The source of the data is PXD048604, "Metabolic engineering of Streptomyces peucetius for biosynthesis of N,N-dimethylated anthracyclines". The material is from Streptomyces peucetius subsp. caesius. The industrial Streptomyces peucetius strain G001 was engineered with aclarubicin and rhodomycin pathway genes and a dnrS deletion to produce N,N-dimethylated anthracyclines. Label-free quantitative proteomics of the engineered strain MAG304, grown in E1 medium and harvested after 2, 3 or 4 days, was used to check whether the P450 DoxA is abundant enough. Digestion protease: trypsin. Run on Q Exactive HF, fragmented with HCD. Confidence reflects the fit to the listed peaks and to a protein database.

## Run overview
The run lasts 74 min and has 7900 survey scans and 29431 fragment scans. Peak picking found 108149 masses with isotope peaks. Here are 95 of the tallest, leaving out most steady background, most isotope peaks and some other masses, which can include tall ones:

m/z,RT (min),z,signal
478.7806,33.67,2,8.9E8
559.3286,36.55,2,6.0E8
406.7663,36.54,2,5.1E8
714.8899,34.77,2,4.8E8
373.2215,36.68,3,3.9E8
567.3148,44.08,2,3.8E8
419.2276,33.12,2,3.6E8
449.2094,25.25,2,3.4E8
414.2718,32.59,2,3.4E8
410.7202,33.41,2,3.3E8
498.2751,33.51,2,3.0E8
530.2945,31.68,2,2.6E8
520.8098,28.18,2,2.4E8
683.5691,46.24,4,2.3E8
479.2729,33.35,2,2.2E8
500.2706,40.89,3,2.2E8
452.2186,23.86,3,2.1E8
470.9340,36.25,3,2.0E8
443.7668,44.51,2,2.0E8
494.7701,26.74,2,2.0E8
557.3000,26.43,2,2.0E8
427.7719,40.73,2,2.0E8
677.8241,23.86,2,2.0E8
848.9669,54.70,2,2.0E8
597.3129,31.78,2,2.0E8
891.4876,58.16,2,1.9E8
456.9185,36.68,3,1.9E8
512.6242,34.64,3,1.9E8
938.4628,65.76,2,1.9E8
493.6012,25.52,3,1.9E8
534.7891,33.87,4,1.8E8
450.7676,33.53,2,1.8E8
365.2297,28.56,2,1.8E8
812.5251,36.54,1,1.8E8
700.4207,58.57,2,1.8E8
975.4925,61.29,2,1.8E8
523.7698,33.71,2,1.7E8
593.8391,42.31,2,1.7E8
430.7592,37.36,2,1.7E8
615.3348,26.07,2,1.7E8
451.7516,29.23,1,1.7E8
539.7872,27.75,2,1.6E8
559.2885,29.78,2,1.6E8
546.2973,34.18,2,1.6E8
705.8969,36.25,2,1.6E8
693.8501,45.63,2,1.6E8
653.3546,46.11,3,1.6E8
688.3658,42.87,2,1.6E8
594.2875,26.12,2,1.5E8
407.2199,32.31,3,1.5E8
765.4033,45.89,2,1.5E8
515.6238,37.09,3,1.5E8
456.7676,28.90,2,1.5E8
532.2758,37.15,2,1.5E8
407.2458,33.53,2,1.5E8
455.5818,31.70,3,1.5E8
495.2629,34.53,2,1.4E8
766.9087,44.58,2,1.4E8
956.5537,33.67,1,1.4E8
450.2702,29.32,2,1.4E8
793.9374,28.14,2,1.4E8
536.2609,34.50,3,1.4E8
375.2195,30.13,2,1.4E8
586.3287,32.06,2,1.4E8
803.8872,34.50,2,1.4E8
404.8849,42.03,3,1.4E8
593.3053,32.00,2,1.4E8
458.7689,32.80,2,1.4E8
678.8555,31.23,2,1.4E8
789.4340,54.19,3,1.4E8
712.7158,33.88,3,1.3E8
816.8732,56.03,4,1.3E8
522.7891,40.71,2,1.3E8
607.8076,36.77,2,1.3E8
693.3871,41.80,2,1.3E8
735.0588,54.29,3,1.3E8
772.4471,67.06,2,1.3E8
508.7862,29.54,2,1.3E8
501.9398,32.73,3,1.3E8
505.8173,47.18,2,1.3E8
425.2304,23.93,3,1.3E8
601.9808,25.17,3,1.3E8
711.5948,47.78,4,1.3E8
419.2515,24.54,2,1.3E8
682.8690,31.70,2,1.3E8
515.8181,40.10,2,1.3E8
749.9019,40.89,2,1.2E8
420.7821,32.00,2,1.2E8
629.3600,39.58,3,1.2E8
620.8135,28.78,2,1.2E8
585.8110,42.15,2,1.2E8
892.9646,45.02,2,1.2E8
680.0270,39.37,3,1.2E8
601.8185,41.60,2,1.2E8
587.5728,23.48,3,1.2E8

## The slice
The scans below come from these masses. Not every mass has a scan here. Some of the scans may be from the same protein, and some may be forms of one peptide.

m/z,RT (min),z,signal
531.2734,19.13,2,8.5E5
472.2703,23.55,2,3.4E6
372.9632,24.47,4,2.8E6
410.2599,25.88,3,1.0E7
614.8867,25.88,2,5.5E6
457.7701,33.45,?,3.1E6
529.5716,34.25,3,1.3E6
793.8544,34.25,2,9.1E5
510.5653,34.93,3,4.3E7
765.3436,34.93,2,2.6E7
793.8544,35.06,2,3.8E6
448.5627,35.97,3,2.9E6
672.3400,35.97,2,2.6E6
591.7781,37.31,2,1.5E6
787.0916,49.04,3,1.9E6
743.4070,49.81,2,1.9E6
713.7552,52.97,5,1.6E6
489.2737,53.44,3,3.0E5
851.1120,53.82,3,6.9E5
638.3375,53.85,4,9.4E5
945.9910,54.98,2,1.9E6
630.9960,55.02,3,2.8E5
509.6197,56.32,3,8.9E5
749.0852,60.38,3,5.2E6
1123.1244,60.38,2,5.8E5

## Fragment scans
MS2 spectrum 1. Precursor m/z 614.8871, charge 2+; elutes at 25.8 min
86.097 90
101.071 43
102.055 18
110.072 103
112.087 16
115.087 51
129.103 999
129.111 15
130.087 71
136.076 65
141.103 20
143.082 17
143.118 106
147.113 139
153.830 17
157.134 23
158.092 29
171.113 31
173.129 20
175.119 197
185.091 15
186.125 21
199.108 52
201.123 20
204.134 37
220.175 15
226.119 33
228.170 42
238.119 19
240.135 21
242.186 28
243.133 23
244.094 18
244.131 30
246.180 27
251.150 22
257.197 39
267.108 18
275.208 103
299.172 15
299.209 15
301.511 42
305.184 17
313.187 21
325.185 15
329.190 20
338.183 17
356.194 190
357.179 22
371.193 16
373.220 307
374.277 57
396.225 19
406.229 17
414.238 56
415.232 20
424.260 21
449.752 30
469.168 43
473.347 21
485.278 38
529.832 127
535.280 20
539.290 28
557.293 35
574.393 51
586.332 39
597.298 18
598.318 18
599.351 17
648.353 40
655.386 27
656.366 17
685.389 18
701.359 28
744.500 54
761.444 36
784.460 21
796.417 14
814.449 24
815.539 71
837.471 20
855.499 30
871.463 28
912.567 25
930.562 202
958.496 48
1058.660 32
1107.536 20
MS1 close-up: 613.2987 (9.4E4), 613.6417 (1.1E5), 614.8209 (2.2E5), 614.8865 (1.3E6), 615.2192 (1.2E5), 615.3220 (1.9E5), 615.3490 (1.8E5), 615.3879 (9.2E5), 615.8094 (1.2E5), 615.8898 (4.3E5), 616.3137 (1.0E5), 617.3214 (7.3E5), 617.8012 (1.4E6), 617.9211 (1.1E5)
Proposed peptides:
1) GLKDAGITVVKK (confidence 99%)
Fragment matches: 86.10 Imm-L/I, 129.10 y1-H2O, 130.09 y1-NH3, 143.12 a2, 147.11 y1, 171.11 b2, 244.09 internal-DAG, 257.20 y2-H2O, 275.21 y2, 299.21 b3, 357.18 internal-DAGI, 374.28 y3, 396.23 b4-H2O, 414.24 b4, 473.35 y4, 485.28 b5, 529.83 y10(2+), 574.39 y5, 655.39 b7, 744.50 y7, 815.54 y8, 855.50 b9, 912.57 y9-H2O, 930.56 y9, 1058.66 y10

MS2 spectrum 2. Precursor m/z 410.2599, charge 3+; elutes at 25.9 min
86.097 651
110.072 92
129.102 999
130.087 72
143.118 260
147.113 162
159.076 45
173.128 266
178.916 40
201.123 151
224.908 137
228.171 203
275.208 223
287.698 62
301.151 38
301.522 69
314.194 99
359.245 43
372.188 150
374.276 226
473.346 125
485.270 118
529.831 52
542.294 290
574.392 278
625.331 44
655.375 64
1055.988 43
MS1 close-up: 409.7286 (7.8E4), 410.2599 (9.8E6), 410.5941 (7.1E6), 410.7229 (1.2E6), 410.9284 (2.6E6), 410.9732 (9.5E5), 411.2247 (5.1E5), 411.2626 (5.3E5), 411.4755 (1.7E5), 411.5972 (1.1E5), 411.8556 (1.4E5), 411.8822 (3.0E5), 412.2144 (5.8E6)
The same neutral mass as scan 1, at another charge and at about the same time. Recurring here: scan 1's b5, b7, y1, y2, y3, y4, y5 and y10(2+).
Proposed peptides:
1) GLKDAGITVVKK (confidence 99%)
Fragment matches: 86.10 Imm-L/I, 129.10 y1-H2O, 130.09 y1-NH3, 143.12 a2, 147.11 y1, 173.13 internal-TV-CO, 201.12 internal-TV, 228.17 internal-VK, 275.21 y2, 287.70 y5(2+), 372.19 internal-KDAG, 374.28 y3, 473.35 y4, 485.27 b5, 529.83 y10(2+), 542.29 b6, 574.39 y5, 655.38 b7

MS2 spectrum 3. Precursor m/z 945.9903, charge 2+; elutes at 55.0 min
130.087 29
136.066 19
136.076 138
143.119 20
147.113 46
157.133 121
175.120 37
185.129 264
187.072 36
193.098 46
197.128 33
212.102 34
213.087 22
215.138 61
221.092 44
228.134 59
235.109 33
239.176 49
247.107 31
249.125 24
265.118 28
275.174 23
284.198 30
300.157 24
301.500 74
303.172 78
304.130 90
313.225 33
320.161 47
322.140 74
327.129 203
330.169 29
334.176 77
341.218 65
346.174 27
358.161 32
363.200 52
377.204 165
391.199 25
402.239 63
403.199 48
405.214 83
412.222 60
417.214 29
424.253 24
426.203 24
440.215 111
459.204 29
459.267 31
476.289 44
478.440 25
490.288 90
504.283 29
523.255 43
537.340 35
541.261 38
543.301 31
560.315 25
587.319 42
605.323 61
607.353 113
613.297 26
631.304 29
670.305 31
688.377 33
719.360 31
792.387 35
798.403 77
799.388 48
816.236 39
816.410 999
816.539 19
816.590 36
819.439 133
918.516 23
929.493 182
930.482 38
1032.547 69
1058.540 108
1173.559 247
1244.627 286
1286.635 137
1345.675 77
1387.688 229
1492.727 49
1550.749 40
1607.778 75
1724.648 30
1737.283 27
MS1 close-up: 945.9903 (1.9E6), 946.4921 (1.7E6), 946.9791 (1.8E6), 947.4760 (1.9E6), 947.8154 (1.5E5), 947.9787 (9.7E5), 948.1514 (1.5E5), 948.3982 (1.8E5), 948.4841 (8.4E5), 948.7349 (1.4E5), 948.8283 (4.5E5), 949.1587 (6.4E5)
Proposed peptides:
1) LAVGYTLDEIPNDITEK (confidence 99%)
Fragment matches: 130.09 y1-NH3, 136.08 Imm-Y, 147.11 y1, 157.13 a2, 185.13 b2, 193.10 internal-GY-CO, 197.13 internal-TL-H2O, 212.10 internal-PN, 215.14 internal-TL, 221.09 internal-GY, 228.13 internal-AVG, 247.11 internal-YT-H2O, 265.12 internal-YT, 284.20 b3, 304.13 internal-GYT-H2O, 313.23 a4, 320.16 internal-VGY, 322.14 internal-GYT, 327.13 internal-PND, 330.17 internal-TLD, 341.22 b4, 358.16 internal-LDE, 377.20 y3, 391.20 internal-AVGY, 440.22 internal-IPND, 476.29 a5, 490.29 y4, 504.28 b5, 541.26 internal-PNDIT, 587.32 b6-H2O, 605.32 b6, 670.31 internal-PNDITE, 719.36 y6, 798.40 y7-H2O, 799.39 y7-NH3, 816.41 y7, 929.49 y8, 1058.54 y9, 1173.56 y10, 1286.64 y11, 1387.69 y12, 1550.75 y13, 1607.78 y14
Another precursor seems to contribute: GELTFTPDNVPDYGIVR [z=2] - 175.12 y1, 187.07 b2, 300.16 b3, 607.35 y5, 819.44 y7, 1032.55 y9, 1244.63 y11, 1345.68 y12

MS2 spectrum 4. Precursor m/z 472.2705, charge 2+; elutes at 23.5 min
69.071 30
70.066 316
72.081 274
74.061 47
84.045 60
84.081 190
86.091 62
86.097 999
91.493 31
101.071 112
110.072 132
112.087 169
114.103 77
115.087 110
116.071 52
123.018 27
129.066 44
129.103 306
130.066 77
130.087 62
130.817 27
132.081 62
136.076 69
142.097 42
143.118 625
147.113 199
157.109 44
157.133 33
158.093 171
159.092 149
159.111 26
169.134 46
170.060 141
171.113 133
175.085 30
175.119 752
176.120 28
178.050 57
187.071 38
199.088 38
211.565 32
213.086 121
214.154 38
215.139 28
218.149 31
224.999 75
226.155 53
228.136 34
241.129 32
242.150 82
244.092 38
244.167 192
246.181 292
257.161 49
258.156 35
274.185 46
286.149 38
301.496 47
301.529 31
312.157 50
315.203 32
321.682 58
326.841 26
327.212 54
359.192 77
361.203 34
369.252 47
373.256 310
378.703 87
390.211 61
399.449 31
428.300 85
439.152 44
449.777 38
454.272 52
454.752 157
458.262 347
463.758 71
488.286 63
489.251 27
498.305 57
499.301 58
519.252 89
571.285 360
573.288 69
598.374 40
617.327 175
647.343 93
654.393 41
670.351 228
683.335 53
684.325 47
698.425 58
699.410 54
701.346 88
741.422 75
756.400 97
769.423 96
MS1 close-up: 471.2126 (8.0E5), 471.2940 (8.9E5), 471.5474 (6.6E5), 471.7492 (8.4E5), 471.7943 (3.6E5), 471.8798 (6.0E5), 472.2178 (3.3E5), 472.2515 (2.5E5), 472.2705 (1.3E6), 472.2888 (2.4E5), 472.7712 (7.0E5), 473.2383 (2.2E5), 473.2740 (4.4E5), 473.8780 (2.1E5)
Proposed peptides:
1) GLREDVVR (confidence 99%)
Fragment matches: 72.08 Imm-V, 84.05 Imm-E-H2O, 86.10 Imm-L/I, 112.09 Imm-R-NH3, 143.12 a2, 157.11 y1-H2O, 158.09 y1-NH3, 171.11 b2, 175.12 y1, 257.16 y2-NH3, 274.19 y2, 286.15 b5(2+), 327.21 b3, 373.26 y3, 378.70 y6-NH3(2+), 463.76 precursor-NH3(2+), 488.29 y4, 571.29 b5, 617.33 y5, 670.35 b6, 741.42 a7, 756.40 y6-NH3, 769.42 b7

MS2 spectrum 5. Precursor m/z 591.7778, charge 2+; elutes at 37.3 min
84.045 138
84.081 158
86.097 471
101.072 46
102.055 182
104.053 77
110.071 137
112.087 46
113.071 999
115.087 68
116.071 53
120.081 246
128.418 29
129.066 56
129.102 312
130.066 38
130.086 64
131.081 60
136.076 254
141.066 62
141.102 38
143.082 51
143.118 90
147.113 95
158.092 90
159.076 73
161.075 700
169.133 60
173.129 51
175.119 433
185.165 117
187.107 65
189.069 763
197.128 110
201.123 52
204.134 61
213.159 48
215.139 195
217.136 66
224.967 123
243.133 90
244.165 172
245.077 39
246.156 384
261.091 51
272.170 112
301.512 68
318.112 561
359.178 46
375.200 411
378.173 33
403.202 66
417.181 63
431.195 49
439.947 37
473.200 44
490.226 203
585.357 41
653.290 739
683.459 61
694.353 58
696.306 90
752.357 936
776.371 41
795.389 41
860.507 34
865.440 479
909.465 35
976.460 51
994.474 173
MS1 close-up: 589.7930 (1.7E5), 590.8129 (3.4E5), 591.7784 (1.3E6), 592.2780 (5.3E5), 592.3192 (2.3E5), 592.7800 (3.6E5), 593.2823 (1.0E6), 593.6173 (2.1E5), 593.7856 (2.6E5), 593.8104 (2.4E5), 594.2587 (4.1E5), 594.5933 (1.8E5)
Proposed peptides:
1) GMEIVYDEAR (confidence 99%)
Fragment matches: 84.05 Imm-E-H2O, 86.10 Imm-L/I, 102.06 Imm-E, 104.05 Imm-M, 112.09 Imm-R-NH3, 136.08 Imm-Y, 158.09 y1-NH3, 161.08 a2, 175.12 y1, 185.17 internal-IV-CO, 189.07 b2, 213.16 internal-IV, 215.14 internal-EI-CO, 243.13 internal-EI, 245.08 internal-DE, 246.16 y2, 261.09 internal-ME, 318.11 b3, 375.20 y3, 403.20 a4, 431.20 b4, 473.20 y4-NH3, 490.23 y4, 653.29 y5, 752.36 y6, 865.44 y7

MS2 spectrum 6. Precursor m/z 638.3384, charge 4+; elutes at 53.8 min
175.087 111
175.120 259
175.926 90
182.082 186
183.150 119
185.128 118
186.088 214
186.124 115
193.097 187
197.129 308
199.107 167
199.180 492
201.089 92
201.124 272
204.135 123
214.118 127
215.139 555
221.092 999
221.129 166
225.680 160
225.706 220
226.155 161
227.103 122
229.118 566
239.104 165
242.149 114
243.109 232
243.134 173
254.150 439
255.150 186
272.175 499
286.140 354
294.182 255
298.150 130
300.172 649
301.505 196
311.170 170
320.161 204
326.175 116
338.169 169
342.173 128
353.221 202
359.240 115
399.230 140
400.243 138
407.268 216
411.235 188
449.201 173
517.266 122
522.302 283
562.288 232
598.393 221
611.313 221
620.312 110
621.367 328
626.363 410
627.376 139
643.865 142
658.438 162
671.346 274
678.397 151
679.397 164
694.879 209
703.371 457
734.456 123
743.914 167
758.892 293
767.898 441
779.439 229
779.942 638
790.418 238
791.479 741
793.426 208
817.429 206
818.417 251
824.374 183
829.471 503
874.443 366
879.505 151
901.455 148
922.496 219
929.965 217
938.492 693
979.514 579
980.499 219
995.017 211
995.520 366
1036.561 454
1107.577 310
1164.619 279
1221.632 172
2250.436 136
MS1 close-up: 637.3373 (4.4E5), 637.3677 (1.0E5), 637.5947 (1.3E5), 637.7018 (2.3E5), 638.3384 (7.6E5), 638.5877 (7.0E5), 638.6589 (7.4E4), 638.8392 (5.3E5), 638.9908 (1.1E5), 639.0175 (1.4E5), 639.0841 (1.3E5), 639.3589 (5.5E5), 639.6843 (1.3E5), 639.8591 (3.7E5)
Proposed peptides:
1) YGVELIGANVEAINKGEDRDLFK (confidence 99%)
Fragment matches: 193.10 a2, 204.14 y3(2+), 221.09 b2, 242.15 internal-IGA, 243.11 internal-GAN, 286.14 internal-GVE, 294.18 y2, 320.16 b3, 407.27 y3, 449.20 b4, 522.30 y4, 562.29 b5, 611.31 y10(2+), 678.40 y5, 703.37 y12(2+), 758.89 y13-H2O(2+), 767.90 y13(2+), 793.43 y6, 817.43 y14(2+), 874.44 y15(2+), 901.46 y16-NH3(2+), 929.97 y17-NH3(2+), 938.49 y17(2+), 995.02 y18(2+), 995.52 y18(2+) 13C, 1107.58 y9, 1221.63 y10

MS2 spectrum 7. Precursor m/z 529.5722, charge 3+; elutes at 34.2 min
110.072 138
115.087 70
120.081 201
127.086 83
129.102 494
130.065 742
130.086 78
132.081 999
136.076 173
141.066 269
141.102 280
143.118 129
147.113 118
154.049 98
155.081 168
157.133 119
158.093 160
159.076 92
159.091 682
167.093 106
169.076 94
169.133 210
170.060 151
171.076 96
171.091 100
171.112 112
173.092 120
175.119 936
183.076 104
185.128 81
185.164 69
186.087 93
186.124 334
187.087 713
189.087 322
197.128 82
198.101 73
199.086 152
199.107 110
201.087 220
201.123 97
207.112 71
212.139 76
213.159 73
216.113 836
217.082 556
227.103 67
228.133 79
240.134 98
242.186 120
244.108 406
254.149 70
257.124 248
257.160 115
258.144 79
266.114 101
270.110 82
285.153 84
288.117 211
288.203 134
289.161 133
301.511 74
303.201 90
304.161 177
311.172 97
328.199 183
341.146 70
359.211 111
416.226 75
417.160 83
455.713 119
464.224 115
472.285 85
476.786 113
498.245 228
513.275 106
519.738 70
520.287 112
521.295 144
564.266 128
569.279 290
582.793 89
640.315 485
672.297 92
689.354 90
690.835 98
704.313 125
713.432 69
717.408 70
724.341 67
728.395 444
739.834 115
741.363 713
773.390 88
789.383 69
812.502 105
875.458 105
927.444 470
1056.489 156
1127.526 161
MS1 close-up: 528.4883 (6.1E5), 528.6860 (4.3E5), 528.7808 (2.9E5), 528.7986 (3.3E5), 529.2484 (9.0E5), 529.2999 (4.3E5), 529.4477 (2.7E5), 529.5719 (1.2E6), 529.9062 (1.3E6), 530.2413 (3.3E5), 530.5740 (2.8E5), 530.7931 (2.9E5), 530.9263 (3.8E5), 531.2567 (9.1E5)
Proposed peptides:
1) GWSEAEWTAAH(+57.02)ER (confidence 90%)
Fragment matches: 110.07 Imm-H, 158.09 y1-NH3, 159.09 Imm-W, 175.12 y1, 216.11 a2, 244.11 b2, 270.11 internal-SEA-H2O, 288.12 internal-SEA, 304.16 y2, 417.16 internal-SEAE, 455.71 y7-NH3(2+), 464.22 y7(2+), 498.25 y3, 519.74 y8-H2O(2+), 564.27 y9(2+), 569.28 y4, 640.32 y5, 672.30 y11(2+), 724.34 y6-NH3, 741.36 y6, 927.44 y7, 1056.49 y8, 1127.53 y9

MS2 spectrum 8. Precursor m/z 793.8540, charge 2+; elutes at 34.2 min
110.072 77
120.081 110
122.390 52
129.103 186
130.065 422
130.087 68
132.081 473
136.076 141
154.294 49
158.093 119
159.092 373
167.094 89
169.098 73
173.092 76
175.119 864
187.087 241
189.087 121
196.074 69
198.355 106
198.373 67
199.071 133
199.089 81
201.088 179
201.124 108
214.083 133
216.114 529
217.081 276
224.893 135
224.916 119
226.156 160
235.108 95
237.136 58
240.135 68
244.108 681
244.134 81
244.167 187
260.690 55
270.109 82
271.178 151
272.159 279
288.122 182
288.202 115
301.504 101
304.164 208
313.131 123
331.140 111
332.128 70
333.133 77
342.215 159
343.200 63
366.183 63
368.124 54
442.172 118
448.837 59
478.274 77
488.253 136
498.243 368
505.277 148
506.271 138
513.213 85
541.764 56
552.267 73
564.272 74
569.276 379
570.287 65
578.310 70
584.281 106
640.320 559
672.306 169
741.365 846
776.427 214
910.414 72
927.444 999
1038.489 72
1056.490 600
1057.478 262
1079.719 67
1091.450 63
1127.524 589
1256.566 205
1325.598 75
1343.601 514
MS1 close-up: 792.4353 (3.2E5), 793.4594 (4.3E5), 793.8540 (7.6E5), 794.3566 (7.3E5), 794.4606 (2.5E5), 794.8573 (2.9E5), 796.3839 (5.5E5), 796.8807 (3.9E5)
The same neutral mass as scan 7, at another charge and at about the same time. The peaks in common include scan 7's y4, y5, y6, y7, y8, y9, y9(2+) and y11(2+).
Proposed peptides:
1) GWSEAEWTAAH(+57.02)ER (confidence 75%)
Fragment matches: 110.07 Imm-H, 158.09 y1-NH3, 159.09 Imm-W, 173.09 internal-TA, 175.12 y1, 189.09 internal-SE-CO, 199.07 internal-SE-H2O, 201.09 internal-EA, 216.11 a2, 217.08 internal-SE, 244.11 b2, 270.11 internal-SEA-H2O, 288.12 internal-SEA, 304.16 y2, 313.13 b3-H2O, 331.14 b3, 442.17 b4-H2O, 498.24 y3, 513.21 b5-H2O, 564.27 y9(2+), 569.28 y4, 640.32 y5, 672.31 y11(2+), 741.37 y6, 910.41 y7-NH3, 927.44 y7, 1038.49 y8-H2O, 1056.49 y8, 1127.52 y9, 1256.57 y10, 1325.60 y11-H2O, 1343.60 y11

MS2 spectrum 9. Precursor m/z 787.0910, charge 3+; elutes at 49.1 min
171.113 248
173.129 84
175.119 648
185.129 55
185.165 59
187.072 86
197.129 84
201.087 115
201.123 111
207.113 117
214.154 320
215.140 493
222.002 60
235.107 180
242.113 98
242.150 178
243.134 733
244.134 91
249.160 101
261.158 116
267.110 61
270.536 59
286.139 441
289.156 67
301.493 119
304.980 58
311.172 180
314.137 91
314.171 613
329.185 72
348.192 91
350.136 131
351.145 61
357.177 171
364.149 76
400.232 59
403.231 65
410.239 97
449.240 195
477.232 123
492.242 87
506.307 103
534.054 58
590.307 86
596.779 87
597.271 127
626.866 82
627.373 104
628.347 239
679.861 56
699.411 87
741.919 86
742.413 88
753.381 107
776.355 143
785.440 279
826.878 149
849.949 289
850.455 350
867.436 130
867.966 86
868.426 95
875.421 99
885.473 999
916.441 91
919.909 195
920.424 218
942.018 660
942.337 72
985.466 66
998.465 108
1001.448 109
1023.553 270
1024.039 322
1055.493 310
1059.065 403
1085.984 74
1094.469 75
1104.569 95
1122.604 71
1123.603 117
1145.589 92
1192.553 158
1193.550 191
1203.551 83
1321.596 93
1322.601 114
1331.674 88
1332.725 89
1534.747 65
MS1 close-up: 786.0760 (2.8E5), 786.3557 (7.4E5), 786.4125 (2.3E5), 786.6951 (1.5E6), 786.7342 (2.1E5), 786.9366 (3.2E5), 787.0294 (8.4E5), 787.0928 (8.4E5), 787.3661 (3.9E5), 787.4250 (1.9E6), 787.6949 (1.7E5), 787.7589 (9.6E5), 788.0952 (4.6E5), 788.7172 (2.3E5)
Proposed peptides:
1) LEAYIAESTEISPTRPVLVDR (confidence 99%)
Fragment matches: 175.12 y1, 215.14 a2, 243.13 b2, 314.17 b3, 348.19 internal-AYI, 364.15 internal-EAY, 449.24 a4, 477.23 b4, 590.31 b5, 626.87 y11(2+), 627.37 y11(2+) 13C, 741.92 y13(2+), 785.44 y14(2+), 849.95 y15(2+), 850.46 y15(2+) 13C, 885.47 y16(2+), 942.02 y17(2+), 1023.55 y18(2+), 1059.07 y19(2+), 1122.60 y10-NH3, 1123.60 y20(2+)
Another precursor seems to contribute: AVDAYWTSAAEHGMNASTFTAR [z=3] - 171.11 b2, 286.14 b3, 357.18 b4, 867.44 y8, 1055.49 y10, 1192.55 y11, 1321.60 y12

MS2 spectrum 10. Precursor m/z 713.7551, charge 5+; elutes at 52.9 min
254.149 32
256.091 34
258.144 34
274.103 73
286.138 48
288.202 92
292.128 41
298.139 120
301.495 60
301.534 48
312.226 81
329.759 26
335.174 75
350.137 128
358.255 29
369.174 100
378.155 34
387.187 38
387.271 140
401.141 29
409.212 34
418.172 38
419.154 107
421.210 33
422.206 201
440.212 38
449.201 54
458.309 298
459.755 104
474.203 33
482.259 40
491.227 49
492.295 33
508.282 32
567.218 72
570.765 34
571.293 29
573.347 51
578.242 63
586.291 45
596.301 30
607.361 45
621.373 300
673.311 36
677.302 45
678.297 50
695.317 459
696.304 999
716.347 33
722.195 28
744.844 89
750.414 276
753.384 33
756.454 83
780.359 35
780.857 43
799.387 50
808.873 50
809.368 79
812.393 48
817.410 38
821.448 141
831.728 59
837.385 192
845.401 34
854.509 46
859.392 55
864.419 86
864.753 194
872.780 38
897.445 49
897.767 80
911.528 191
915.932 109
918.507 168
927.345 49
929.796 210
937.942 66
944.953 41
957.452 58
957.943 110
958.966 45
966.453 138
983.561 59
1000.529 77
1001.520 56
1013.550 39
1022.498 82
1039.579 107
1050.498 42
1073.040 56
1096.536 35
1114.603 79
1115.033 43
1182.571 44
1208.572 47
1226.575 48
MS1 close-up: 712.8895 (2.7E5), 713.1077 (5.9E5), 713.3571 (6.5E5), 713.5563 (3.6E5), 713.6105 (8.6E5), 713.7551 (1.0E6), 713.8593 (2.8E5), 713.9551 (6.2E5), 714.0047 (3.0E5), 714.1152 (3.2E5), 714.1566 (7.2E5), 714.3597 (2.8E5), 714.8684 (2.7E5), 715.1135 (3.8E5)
Proposed peptides:
1) GVETLGGYPVVVRPSFTMGGAGSGFAHDEDELRR picked at isotope +1 (confidence 90%)
Fragment matches: 258.14 a3, 286.14 b3, 369.17 b4-H2O, 387.19 b4, 409.21 y6(2+), 482.26 b5-H2O, 570.77 y9(2+), 573.35 y4, 596.30 b7-H2O, 744.84 y13(2+), 780.36 y14(2+), 780.86 y14(2+) 13C, 808.87 y15(2+), 817.41 y6, 821.45 b16-NH3(2+), 837.39 y16(2+), 864.42 y24(3+), 864.75 y24(3+) 13C, 897.45 y25(3+), 929.80 y26(3+)

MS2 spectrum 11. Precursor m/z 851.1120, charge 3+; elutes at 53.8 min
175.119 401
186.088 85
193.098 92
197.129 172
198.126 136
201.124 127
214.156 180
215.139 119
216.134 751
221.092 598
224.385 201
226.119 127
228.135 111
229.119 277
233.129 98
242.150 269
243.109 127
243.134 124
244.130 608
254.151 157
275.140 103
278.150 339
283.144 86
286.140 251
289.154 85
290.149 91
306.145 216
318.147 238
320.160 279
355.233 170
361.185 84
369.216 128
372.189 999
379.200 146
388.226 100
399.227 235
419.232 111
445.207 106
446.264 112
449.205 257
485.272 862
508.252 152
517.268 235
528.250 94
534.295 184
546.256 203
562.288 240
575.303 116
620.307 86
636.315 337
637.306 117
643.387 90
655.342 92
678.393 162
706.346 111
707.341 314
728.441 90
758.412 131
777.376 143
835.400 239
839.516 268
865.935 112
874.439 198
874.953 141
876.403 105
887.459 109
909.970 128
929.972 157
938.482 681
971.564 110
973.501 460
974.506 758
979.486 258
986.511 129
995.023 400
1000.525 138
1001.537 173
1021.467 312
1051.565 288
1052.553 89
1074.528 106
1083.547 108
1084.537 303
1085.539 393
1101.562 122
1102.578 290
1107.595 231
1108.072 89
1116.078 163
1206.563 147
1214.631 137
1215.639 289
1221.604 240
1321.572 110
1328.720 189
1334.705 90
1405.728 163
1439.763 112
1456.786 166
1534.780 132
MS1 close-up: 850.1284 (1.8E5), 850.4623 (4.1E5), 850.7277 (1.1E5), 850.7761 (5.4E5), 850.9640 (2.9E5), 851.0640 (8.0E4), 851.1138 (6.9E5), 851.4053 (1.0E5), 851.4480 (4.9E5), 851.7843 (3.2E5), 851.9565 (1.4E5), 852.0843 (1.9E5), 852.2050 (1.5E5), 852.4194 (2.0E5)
Proposed peptides:
1) YGVELIGANVEAINKGEDRDLFK picked at isotope +1 (confidence 99%)
Fragment matches: 193.10 a2, 221.09 b2, 242.15 internal-IGA, 243.11 internal-GAN, 286.14 internal-GVE, 320.16 b3, 355.23 internal-LIGA, 449.21 b4, 534.30 a5, 562.29 b5, 678.39 y5, 865.94 y15-NH3(2+), 874.44 y15(2+), 909.97 y16(2+), 929.97 y17-NH3(2+), 938.48 y17(2+), 979.49 y8, 986.51 y18-NH3(2+), 995.02 y18(2+), 1051.57 y19(2+), 1107.60 y9, 1116.08 y20(2+), 1221.60 y10, 1334.71 y11, 1405.73 y12, 1534.78 y13

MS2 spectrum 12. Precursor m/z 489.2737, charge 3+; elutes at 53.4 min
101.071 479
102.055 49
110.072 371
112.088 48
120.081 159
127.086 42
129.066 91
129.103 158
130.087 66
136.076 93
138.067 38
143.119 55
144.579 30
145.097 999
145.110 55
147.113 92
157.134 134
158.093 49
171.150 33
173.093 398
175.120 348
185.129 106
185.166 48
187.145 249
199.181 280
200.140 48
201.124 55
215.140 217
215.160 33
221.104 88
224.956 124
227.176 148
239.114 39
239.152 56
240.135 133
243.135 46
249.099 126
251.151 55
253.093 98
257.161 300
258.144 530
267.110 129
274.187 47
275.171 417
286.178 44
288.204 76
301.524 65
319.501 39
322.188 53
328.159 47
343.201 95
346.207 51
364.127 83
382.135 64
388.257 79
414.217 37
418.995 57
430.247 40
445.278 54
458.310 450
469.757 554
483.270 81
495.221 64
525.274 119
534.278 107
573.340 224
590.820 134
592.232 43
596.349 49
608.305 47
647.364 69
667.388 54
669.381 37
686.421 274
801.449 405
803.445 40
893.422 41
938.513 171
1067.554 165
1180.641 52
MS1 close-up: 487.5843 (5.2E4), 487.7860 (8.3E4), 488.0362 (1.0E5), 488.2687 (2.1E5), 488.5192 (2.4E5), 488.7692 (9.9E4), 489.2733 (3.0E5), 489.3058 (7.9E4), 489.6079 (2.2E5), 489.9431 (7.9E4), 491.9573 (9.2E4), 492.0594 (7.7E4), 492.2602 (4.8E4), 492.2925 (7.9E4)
Proposed peptides:
1) TALIEHDLDGLLR (confidence 99%)
Fragment matches: 102.06 Imm-E, 110.07 Imm-H, 112.09 Imm-R-NH3, 145.10 a2, 157.13 internal-AL-CO, 158.09 y1-NH3, 173.09 b2, 175.12 y1, 185.13 internal-AL, 199.18 internal-LI-CO, 215.14 internal-IE-CO, 227.18 internal-LI, 239.11 internal-EH-CO, 243.14 internal-IE, 249.10 internal-EH-H2O, 253.09 internal-HD, 267.11 internal-EH, 286.18 b3, 288.20 y2, 364.13 internal-EHD-H2O, 382.14 internal-EHD, 458.31 y4, 469.76 y8(2+), 483.27 precursor-H2O(3+), 495.22 internal-IEHD, 525.27 y9-H2O(2+), 534.28 y9(2+), 573.34 y5, 590.82 y10(2+), 647.36 y11(2+), 686.42 y6, 801.45 y7, 938.51 y8, 1067.55 y9, 1180.64 y10

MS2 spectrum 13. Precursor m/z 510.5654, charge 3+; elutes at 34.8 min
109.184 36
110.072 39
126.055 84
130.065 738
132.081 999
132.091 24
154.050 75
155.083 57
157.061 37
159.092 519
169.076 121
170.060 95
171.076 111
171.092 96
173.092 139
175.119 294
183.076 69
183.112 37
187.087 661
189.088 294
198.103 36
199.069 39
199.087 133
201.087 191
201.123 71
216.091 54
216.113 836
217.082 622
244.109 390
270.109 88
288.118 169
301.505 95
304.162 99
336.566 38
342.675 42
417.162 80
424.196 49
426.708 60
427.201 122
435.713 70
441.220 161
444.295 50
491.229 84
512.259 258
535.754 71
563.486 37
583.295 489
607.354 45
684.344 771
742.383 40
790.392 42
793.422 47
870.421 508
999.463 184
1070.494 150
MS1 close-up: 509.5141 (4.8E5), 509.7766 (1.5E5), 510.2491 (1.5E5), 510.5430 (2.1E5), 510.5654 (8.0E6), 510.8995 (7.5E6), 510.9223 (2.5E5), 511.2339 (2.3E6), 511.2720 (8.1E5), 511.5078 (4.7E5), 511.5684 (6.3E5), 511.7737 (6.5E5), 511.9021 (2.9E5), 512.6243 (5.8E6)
Compared with scan 7, this peptide measures about 57.02 Da lighter. The peaks in common include that scan's b2, y1 and y2. Moved by the same mass: scan 7's y3 to 441.22, y4 to 512.26, y5 to 583.30, y6 to 684.34, y7 to 870.42.
Proposed peptides:
1) GWSEAEWTAAHER (confidence 99%)
Fragment matches: 110.07 Imm-H, 155.08 internal-TA-H2O, 159.09 Imm-W, 173.09 internal-TA, 175.12 y1, 183.08 internal-EA-H2O, 189.09 internal-SE-CO, 201.09 internal-EA, 216.11 a2, 217.08 internal-SE, 244.11 b2, 270.11 internal-SEA-H2O, 288.12 internal-SEA, 304.16 y2, 342.68 y6(2+), 417.16 internal-SEAE, 424.20 y3-NH3, 426.71 y7-H2O(2+), 427.20 y7-NH3(2+), 435.71 y7(2+), 441.22 y3, 491.23 y8-H2O(2+), 512.26 y4, 535.75 y9(2+), 583.30 y5, 684.34 y6, 870.42 y7, 999.46 y8, 1070.49 y9

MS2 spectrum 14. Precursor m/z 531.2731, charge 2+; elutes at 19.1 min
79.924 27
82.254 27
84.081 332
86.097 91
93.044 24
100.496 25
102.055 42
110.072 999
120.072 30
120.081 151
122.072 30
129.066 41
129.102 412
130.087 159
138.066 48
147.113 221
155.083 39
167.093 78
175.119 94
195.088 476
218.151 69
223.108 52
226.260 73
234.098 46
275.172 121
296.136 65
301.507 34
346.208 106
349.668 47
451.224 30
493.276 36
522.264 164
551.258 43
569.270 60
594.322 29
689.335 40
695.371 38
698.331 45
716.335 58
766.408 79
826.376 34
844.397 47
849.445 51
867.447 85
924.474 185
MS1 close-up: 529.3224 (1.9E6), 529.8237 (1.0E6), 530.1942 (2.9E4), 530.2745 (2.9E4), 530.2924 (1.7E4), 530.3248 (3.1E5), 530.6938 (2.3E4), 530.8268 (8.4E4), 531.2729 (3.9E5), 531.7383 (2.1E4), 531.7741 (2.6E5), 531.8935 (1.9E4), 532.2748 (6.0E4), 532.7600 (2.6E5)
Proposed peptides:
1) HGTATTFAGAK (confidence 99%)
Fragment matches: 84.08 Imm-K-NH3, 110.07 Imm-H, 120.08 Imm-F, 129.07 internal-AG, 129.10 y1-H2O, 130.09 y1-NH3, 147.11 y1, 167.09 a2, 195.09 b2, 218.15 y2, 275.17 y3, 296.14 b3, 346.21 y4, 349.67 b7-H2O(2+), 493.28 y5, 522.26 precursor-H2O(2+), 551.26 b6-H2O, 569.27 b6, 594.32 y6, 695.37 y7, 698.33 b7-H2O, 716.34 b7, 766.41 y8, 826.38 b9-H2O, 844.40 b9, 849.45 y9-H2O, 867.45 y9, 924.47 y10

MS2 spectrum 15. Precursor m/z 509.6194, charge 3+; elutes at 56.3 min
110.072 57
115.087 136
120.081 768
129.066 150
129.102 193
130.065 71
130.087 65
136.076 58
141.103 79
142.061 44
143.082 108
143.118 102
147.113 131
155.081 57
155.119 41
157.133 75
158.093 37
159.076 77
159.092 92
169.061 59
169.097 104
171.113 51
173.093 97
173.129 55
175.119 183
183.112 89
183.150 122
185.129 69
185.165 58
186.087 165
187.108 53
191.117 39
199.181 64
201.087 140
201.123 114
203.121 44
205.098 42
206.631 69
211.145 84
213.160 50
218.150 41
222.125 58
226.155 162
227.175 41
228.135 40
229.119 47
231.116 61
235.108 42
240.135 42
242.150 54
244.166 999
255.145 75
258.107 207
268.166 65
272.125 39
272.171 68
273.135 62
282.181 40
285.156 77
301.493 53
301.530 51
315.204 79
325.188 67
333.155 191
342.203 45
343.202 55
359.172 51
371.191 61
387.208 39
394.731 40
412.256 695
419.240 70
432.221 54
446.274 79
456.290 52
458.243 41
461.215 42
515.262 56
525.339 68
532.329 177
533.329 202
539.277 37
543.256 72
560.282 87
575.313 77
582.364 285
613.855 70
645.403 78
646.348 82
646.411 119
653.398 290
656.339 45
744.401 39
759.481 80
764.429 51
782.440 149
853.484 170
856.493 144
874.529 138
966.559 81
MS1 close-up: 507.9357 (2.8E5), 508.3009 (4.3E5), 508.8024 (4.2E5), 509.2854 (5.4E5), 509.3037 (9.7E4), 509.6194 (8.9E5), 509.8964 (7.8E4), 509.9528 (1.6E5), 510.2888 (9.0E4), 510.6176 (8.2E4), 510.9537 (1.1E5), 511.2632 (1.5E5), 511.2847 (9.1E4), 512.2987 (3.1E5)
Proposed peptides:
1) GAFGQVLAEAGLPAPK picked at isotope +1 (confidence 99%)
Fragment matches: 120.08 Imm-F, 129.07 b2, 129.10 y1-H2O, 130.09 y1-NH3, 141.10 internal-PA-CO, 143.12 internal-GL-CO, 147.11 y1, 157.13 internal-LA-CO, 158.09 internal-GQ-CO, 169.10 internal-PA, 171.11 internal-GL, 173.09 internal-AE-CO, 183.15 internal-LP-CO, 185.13 internal-LA, 185.17 internal-VL-CO, 186.09 internal-GQ, 201.09 internal-AE, 205.10 internal-FG, 206.63 y4(2+), 211.15 internal-LP, 213.16 internal-VL, 226.16 y2-H2O, 228.14 internal-QV, 242.15 internal-AGL, 244.17 y2, 258.11 internal-EAG, 268.17 internal-GLP, 272.13 internal-AEA, 282.18 internal-LPA, 285.16 internal-GQV, 315.20 y3, 333.16 b4, 371.19 internal-EAGL, 412.26 y4, 432.22 internal-FGQV, 461.22 b5, 525.34 y5, 543.26 b6-NH3, 560.28 b6, 582.36 y6, 653.40 y7, 656.34 b7-NH3, 744.40 b8, 764.43 y8-H2O, 782.44 y8, 853.48 y9, 966.56 y10

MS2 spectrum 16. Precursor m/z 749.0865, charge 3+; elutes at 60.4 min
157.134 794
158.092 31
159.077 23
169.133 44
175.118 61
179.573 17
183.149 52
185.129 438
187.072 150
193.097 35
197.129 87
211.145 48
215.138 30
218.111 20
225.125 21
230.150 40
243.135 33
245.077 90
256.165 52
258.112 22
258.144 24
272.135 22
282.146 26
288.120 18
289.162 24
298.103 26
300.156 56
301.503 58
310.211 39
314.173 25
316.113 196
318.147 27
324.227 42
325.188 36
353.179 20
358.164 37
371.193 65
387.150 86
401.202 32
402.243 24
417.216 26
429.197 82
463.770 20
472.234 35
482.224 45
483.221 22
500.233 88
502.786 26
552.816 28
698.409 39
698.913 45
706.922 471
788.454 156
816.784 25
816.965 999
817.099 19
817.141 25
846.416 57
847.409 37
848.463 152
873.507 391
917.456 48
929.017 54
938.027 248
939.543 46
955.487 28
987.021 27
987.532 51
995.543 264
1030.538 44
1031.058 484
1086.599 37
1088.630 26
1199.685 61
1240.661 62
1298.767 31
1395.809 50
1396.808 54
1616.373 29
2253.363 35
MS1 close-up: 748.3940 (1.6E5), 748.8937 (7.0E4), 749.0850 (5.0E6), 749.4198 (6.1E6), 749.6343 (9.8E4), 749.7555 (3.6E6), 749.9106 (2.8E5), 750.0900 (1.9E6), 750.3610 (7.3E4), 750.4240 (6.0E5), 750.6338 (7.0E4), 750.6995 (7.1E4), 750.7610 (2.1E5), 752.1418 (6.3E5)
Proposed peptides:
1) AIADEIGYPVLVRPSYVLGGR (confidence 99%)
Fragment matches: 157.13 a2, 158.09 y1-NH3, 159.08 internal-AD-CO, 169.13 internal-PV-CO, 175.12 y1, 185.13 b2, 187.07 internal-AD, 197.13 internal-PV, 215.14 internal-EI-CO, 225.13 internal-EI-H2O, 243.14 internal-EI, 245.08 internal-DE, 256.17 b3, 272.14 y3-NH3, 289.16 y3, 298.10 internal-ADE-H2O, 300.16 internal-IAD, 310.21 internal-PVL, 316.11 internal-ADE, 318.15 internal-GYP, 353.18 b4-H2O, 358.16 internal-DEI, 371.19 b4, 402.24 y4, 417.22 internal-GYPV, 429.20 internal-IADE, 482.22 b5-H2O, 500.23 b5, 502.79 y9(2+), 698.41 y13-NH3(2+), 698.91 y13-NH3(2+) 13C, 706.92 y13(2+), 788.45 y14(2+), 816.97 y15(2+), 848.46 y8, 873.51 y16(2+), 929.02 y17-H2O(2+), 938.03 y17(2+), 987.02 y18-NH3(2+), 987.53 y9-NH3, 995.54 y18(2+), 1031.06 y19(2+), 1086.60 y10-NH3, 1199.69 y11-NH3, 1298.77 y12-NH3, 1395.81 y13-NH3, 1396.81 y13-NH3 13C

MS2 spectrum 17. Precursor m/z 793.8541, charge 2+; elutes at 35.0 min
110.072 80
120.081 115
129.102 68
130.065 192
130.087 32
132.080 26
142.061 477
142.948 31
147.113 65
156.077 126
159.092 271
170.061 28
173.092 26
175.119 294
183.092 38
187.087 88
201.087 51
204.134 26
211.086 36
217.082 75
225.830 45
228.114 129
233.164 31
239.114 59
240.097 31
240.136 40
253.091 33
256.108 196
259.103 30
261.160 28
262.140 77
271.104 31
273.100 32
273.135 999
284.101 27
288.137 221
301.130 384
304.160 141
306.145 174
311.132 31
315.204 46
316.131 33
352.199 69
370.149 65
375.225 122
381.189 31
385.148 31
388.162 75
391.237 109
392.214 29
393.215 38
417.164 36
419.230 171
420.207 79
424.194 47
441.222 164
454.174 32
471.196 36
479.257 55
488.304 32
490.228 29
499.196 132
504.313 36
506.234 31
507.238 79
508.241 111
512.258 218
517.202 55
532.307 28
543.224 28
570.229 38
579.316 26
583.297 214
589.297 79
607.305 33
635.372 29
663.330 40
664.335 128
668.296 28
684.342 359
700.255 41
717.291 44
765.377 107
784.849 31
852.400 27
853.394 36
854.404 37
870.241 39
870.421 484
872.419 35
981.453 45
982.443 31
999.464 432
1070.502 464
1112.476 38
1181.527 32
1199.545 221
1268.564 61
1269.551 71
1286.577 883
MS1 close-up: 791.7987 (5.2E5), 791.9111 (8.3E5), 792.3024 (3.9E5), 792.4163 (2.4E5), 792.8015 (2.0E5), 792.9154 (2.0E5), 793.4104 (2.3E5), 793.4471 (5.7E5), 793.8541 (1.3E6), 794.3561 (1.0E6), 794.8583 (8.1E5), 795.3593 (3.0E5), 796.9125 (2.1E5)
Against scan 13, the neutral mass is about 57.02 Da heavier. Shared peaks include scan 13's y2, y3, y4, y5, y6, y7, y8 and y9. Shifted by that mass: scan 13's b2 to 301.13.
Proposed peptides:
1) (+57.02)-GWSEAEWTAAHER (confidence 65%)
Fragment matches: 110.07 Imm-H, 159.09 Imm-W, 173.09 internal-TA, 175.12 y1, 201.09 internal-EA, 217.08 internal-SE, 273.14 a2, 288.14 internal-WT, 301.13 b2, 304.16 y2, 316.13 internal-EW, 370.15 b3-H2O, 381.19 internal-TAAH, 388.16 b3, 417.16 internal-SEAE, 424.19 y3-NH3, 441.22 y3, 499.20 b4-H2O, 512.26 y4, 517.20 b4, 570.23 b5-H2O, 583.30 y5, 684.34 y6, 717.29 b6, 784.85 precursor-H2O(2+), 853.39 y7-NH3, 854.40 y7-NH3 13C, 870.42 y7, 981.45 y8-H2O, 982.44 y8-NH3, 999.46 y8, 1070.50 y9, 1181.53 y10-H2O, 1199.55 y10, 1268.56 y11-H2O, 1269.55 y11-NH3, 1286.58 y11

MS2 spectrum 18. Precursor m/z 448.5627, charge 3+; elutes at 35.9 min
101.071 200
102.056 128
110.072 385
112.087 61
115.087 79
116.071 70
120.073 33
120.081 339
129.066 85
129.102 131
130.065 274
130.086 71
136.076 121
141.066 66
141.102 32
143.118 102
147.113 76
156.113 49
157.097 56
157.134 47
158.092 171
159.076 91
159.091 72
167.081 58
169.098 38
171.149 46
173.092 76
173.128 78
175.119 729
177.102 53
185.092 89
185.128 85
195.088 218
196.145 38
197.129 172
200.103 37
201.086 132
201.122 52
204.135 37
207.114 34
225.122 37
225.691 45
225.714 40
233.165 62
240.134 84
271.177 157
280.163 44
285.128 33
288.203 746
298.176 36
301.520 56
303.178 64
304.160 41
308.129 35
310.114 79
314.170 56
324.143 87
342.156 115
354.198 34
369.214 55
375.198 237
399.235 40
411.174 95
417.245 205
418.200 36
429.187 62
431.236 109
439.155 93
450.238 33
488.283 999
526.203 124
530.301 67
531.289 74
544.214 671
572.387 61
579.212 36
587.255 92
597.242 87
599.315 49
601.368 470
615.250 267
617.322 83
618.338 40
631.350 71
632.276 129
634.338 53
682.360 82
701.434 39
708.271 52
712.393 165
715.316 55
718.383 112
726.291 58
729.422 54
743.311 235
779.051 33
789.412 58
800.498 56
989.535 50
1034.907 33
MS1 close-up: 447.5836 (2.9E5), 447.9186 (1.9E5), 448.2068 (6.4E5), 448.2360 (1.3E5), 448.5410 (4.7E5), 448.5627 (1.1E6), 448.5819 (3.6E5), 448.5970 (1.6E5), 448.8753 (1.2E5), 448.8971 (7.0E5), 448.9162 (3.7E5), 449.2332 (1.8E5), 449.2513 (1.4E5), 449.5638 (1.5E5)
Proposed peptides:
1) HGFSDAQIAEIR (confidence 99%)
Fragment matches: 101.07 Imm-Q, 102.06 Imm-E, 110.07 Imm-H, 112.09 Imm-R-NH3, 120.08 Imm-F, 157.13 internal-IA-CO, 158.09 y1-NH3, 173.09 internal-AE-CO, 175.12 y1, 185.13 internal-IA, 195.09 b2, 200.10 internal-AQ, 201.09 internal-AE, 271.18 y2-NH3, 288.20 y2, 308.13 b6(2+), 314.17 internal-IAE, 324.14 b3-H2O, 342.16 b3, 399.24 y3-H2O, 411.17 b4-H2O, 417.25 y3, 429.19 b4, 488.28 y4, 526.20 b5-H2O, 544.21 b5, 587.26 a6, 597.24 b6-H2O, 601.37 y5, 615.25 b6, 712.39 y6-NH3, 715.32 a7, 726.29 b7-NH3, 729.42 y6, 743.31 b7

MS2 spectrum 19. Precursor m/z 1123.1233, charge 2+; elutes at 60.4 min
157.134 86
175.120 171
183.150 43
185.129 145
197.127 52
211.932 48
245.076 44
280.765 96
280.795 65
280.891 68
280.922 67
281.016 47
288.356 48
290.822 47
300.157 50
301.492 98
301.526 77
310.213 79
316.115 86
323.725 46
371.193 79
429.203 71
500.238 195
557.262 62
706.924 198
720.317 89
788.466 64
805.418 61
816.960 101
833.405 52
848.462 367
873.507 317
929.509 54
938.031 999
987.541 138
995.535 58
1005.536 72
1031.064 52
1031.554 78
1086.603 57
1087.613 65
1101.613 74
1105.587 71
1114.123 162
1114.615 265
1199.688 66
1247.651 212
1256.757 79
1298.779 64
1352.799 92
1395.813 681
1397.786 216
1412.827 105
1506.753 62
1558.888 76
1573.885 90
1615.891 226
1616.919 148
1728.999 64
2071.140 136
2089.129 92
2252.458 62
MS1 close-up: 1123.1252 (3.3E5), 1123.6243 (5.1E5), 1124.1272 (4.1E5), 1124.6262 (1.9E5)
Same neutral mass as scan 16, at another charge and at about the same time. Recurring here: that scan's y8, y13(2+), y14(2+), y15(2+), y16(2+), y17(2+), y18(2+) and y19(2+).
Proposed peptides:
1) AIADEIGYPVLVRPSYVLGGR (confidence 99%)
Fragment matches: 157.13 a2, 175.12 y1, 185.13 b2, 197.13 internal-PV, 245.08 internal-DE, 300.16 internal-IAD, 310.21 internal-PVL, 316.12 internal-ADE, 371.19 b4, 500.24 b5, 706.92 y13(2+), 788.47 y14(2+), 816.96 y15(2+), 833.41 b8, 848.46 y8, 873.51 y16(2+), 929.51 y17-NH3(2+), 938.03 y17(2+), 987.54 y9-NH3, 995.54 y18(2+), 1031.06 y19(2+), 1086.60 y10-NH3, 1087.61 y20(2+), 1114.12 precursor-H2O(2+), 1114.62 precursor-NH3(2+), 1199.69 y11-NH3, 1298.78 y12-NH3, 1395.81 y13-NH3, 1397.79 b13, 1412.83 y13, 1558.89 y14-NH3, 1615.89 y15-NH3, 1729.00 y16-NH3, 2071.14 b20

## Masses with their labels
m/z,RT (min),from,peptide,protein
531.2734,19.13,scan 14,HGTATTFAGAK,carB
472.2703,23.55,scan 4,GLREDVVR,carB
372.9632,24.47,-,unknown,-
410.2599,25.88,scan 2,GLKDAGITVVKK,-
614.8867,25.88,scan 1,GLKDAGITVVKK,-
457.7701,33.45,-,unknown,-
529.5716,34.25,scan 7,GWSEAEWTAAH(+57.02)ER,-
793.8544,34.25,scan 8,GWSEAEWTAAH(+57.02)ER (uncertain),-
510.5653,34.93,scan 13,GWSEAEWTAAHER,-
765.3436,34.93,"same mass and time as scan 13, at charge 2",GWSEAEWTAAHER,-
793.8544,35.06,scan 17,(+57.02)-GWSEAEWTAAHER (uncertain),-
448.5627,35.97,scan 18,HGFSDAQIAEIR,carB
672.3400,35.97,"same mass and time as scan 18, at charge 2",HGFSDAQIAEIR,carB
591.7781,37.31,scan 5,GMEIVYDEAR,carB
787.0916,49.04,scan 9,LEAYIAESTEISPTRPVLVDR,carB
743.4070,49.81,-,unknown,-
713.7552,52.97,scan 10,GVETLGGYPVVVRPSFTMGGAGSGFAHDEDELRR picked at isotope +1,carB
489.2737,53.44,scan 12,TALIEHDLDGLLR,-
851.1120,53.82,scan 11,YGVELIGANVEAINKGEDRDLFK picked at isotope +1,carB
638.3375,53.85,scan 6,YGVELIGANVEAINKGEDRDLFK,carB
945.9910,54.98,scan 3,LAVGYTLDEIPNDITEK,carB
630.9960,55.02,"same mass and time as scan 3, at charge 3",LAVGYTLDEIPNDITEK,carB
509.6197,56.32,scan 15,GAFGQVLAEAGLPAPK picked at isotope +1,carB
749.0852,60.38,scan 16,AIADEIGYPVLVRPSYVLGGR,carB
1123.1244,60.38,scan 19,AIADEIGYPVLVRPSYVLGGR,carB

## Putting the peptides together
- Scans 3, 4, 5, 6, 9, 10, 11, 14, 15, 16, 18 and 19: 10 peptides of Carbamoyl phosphate synthase large chain (carB, A0ABY6I2E7). These scans cover residues 111-133, 163-196, 332-348, 495-514 and 679-757 of its 1102 residues.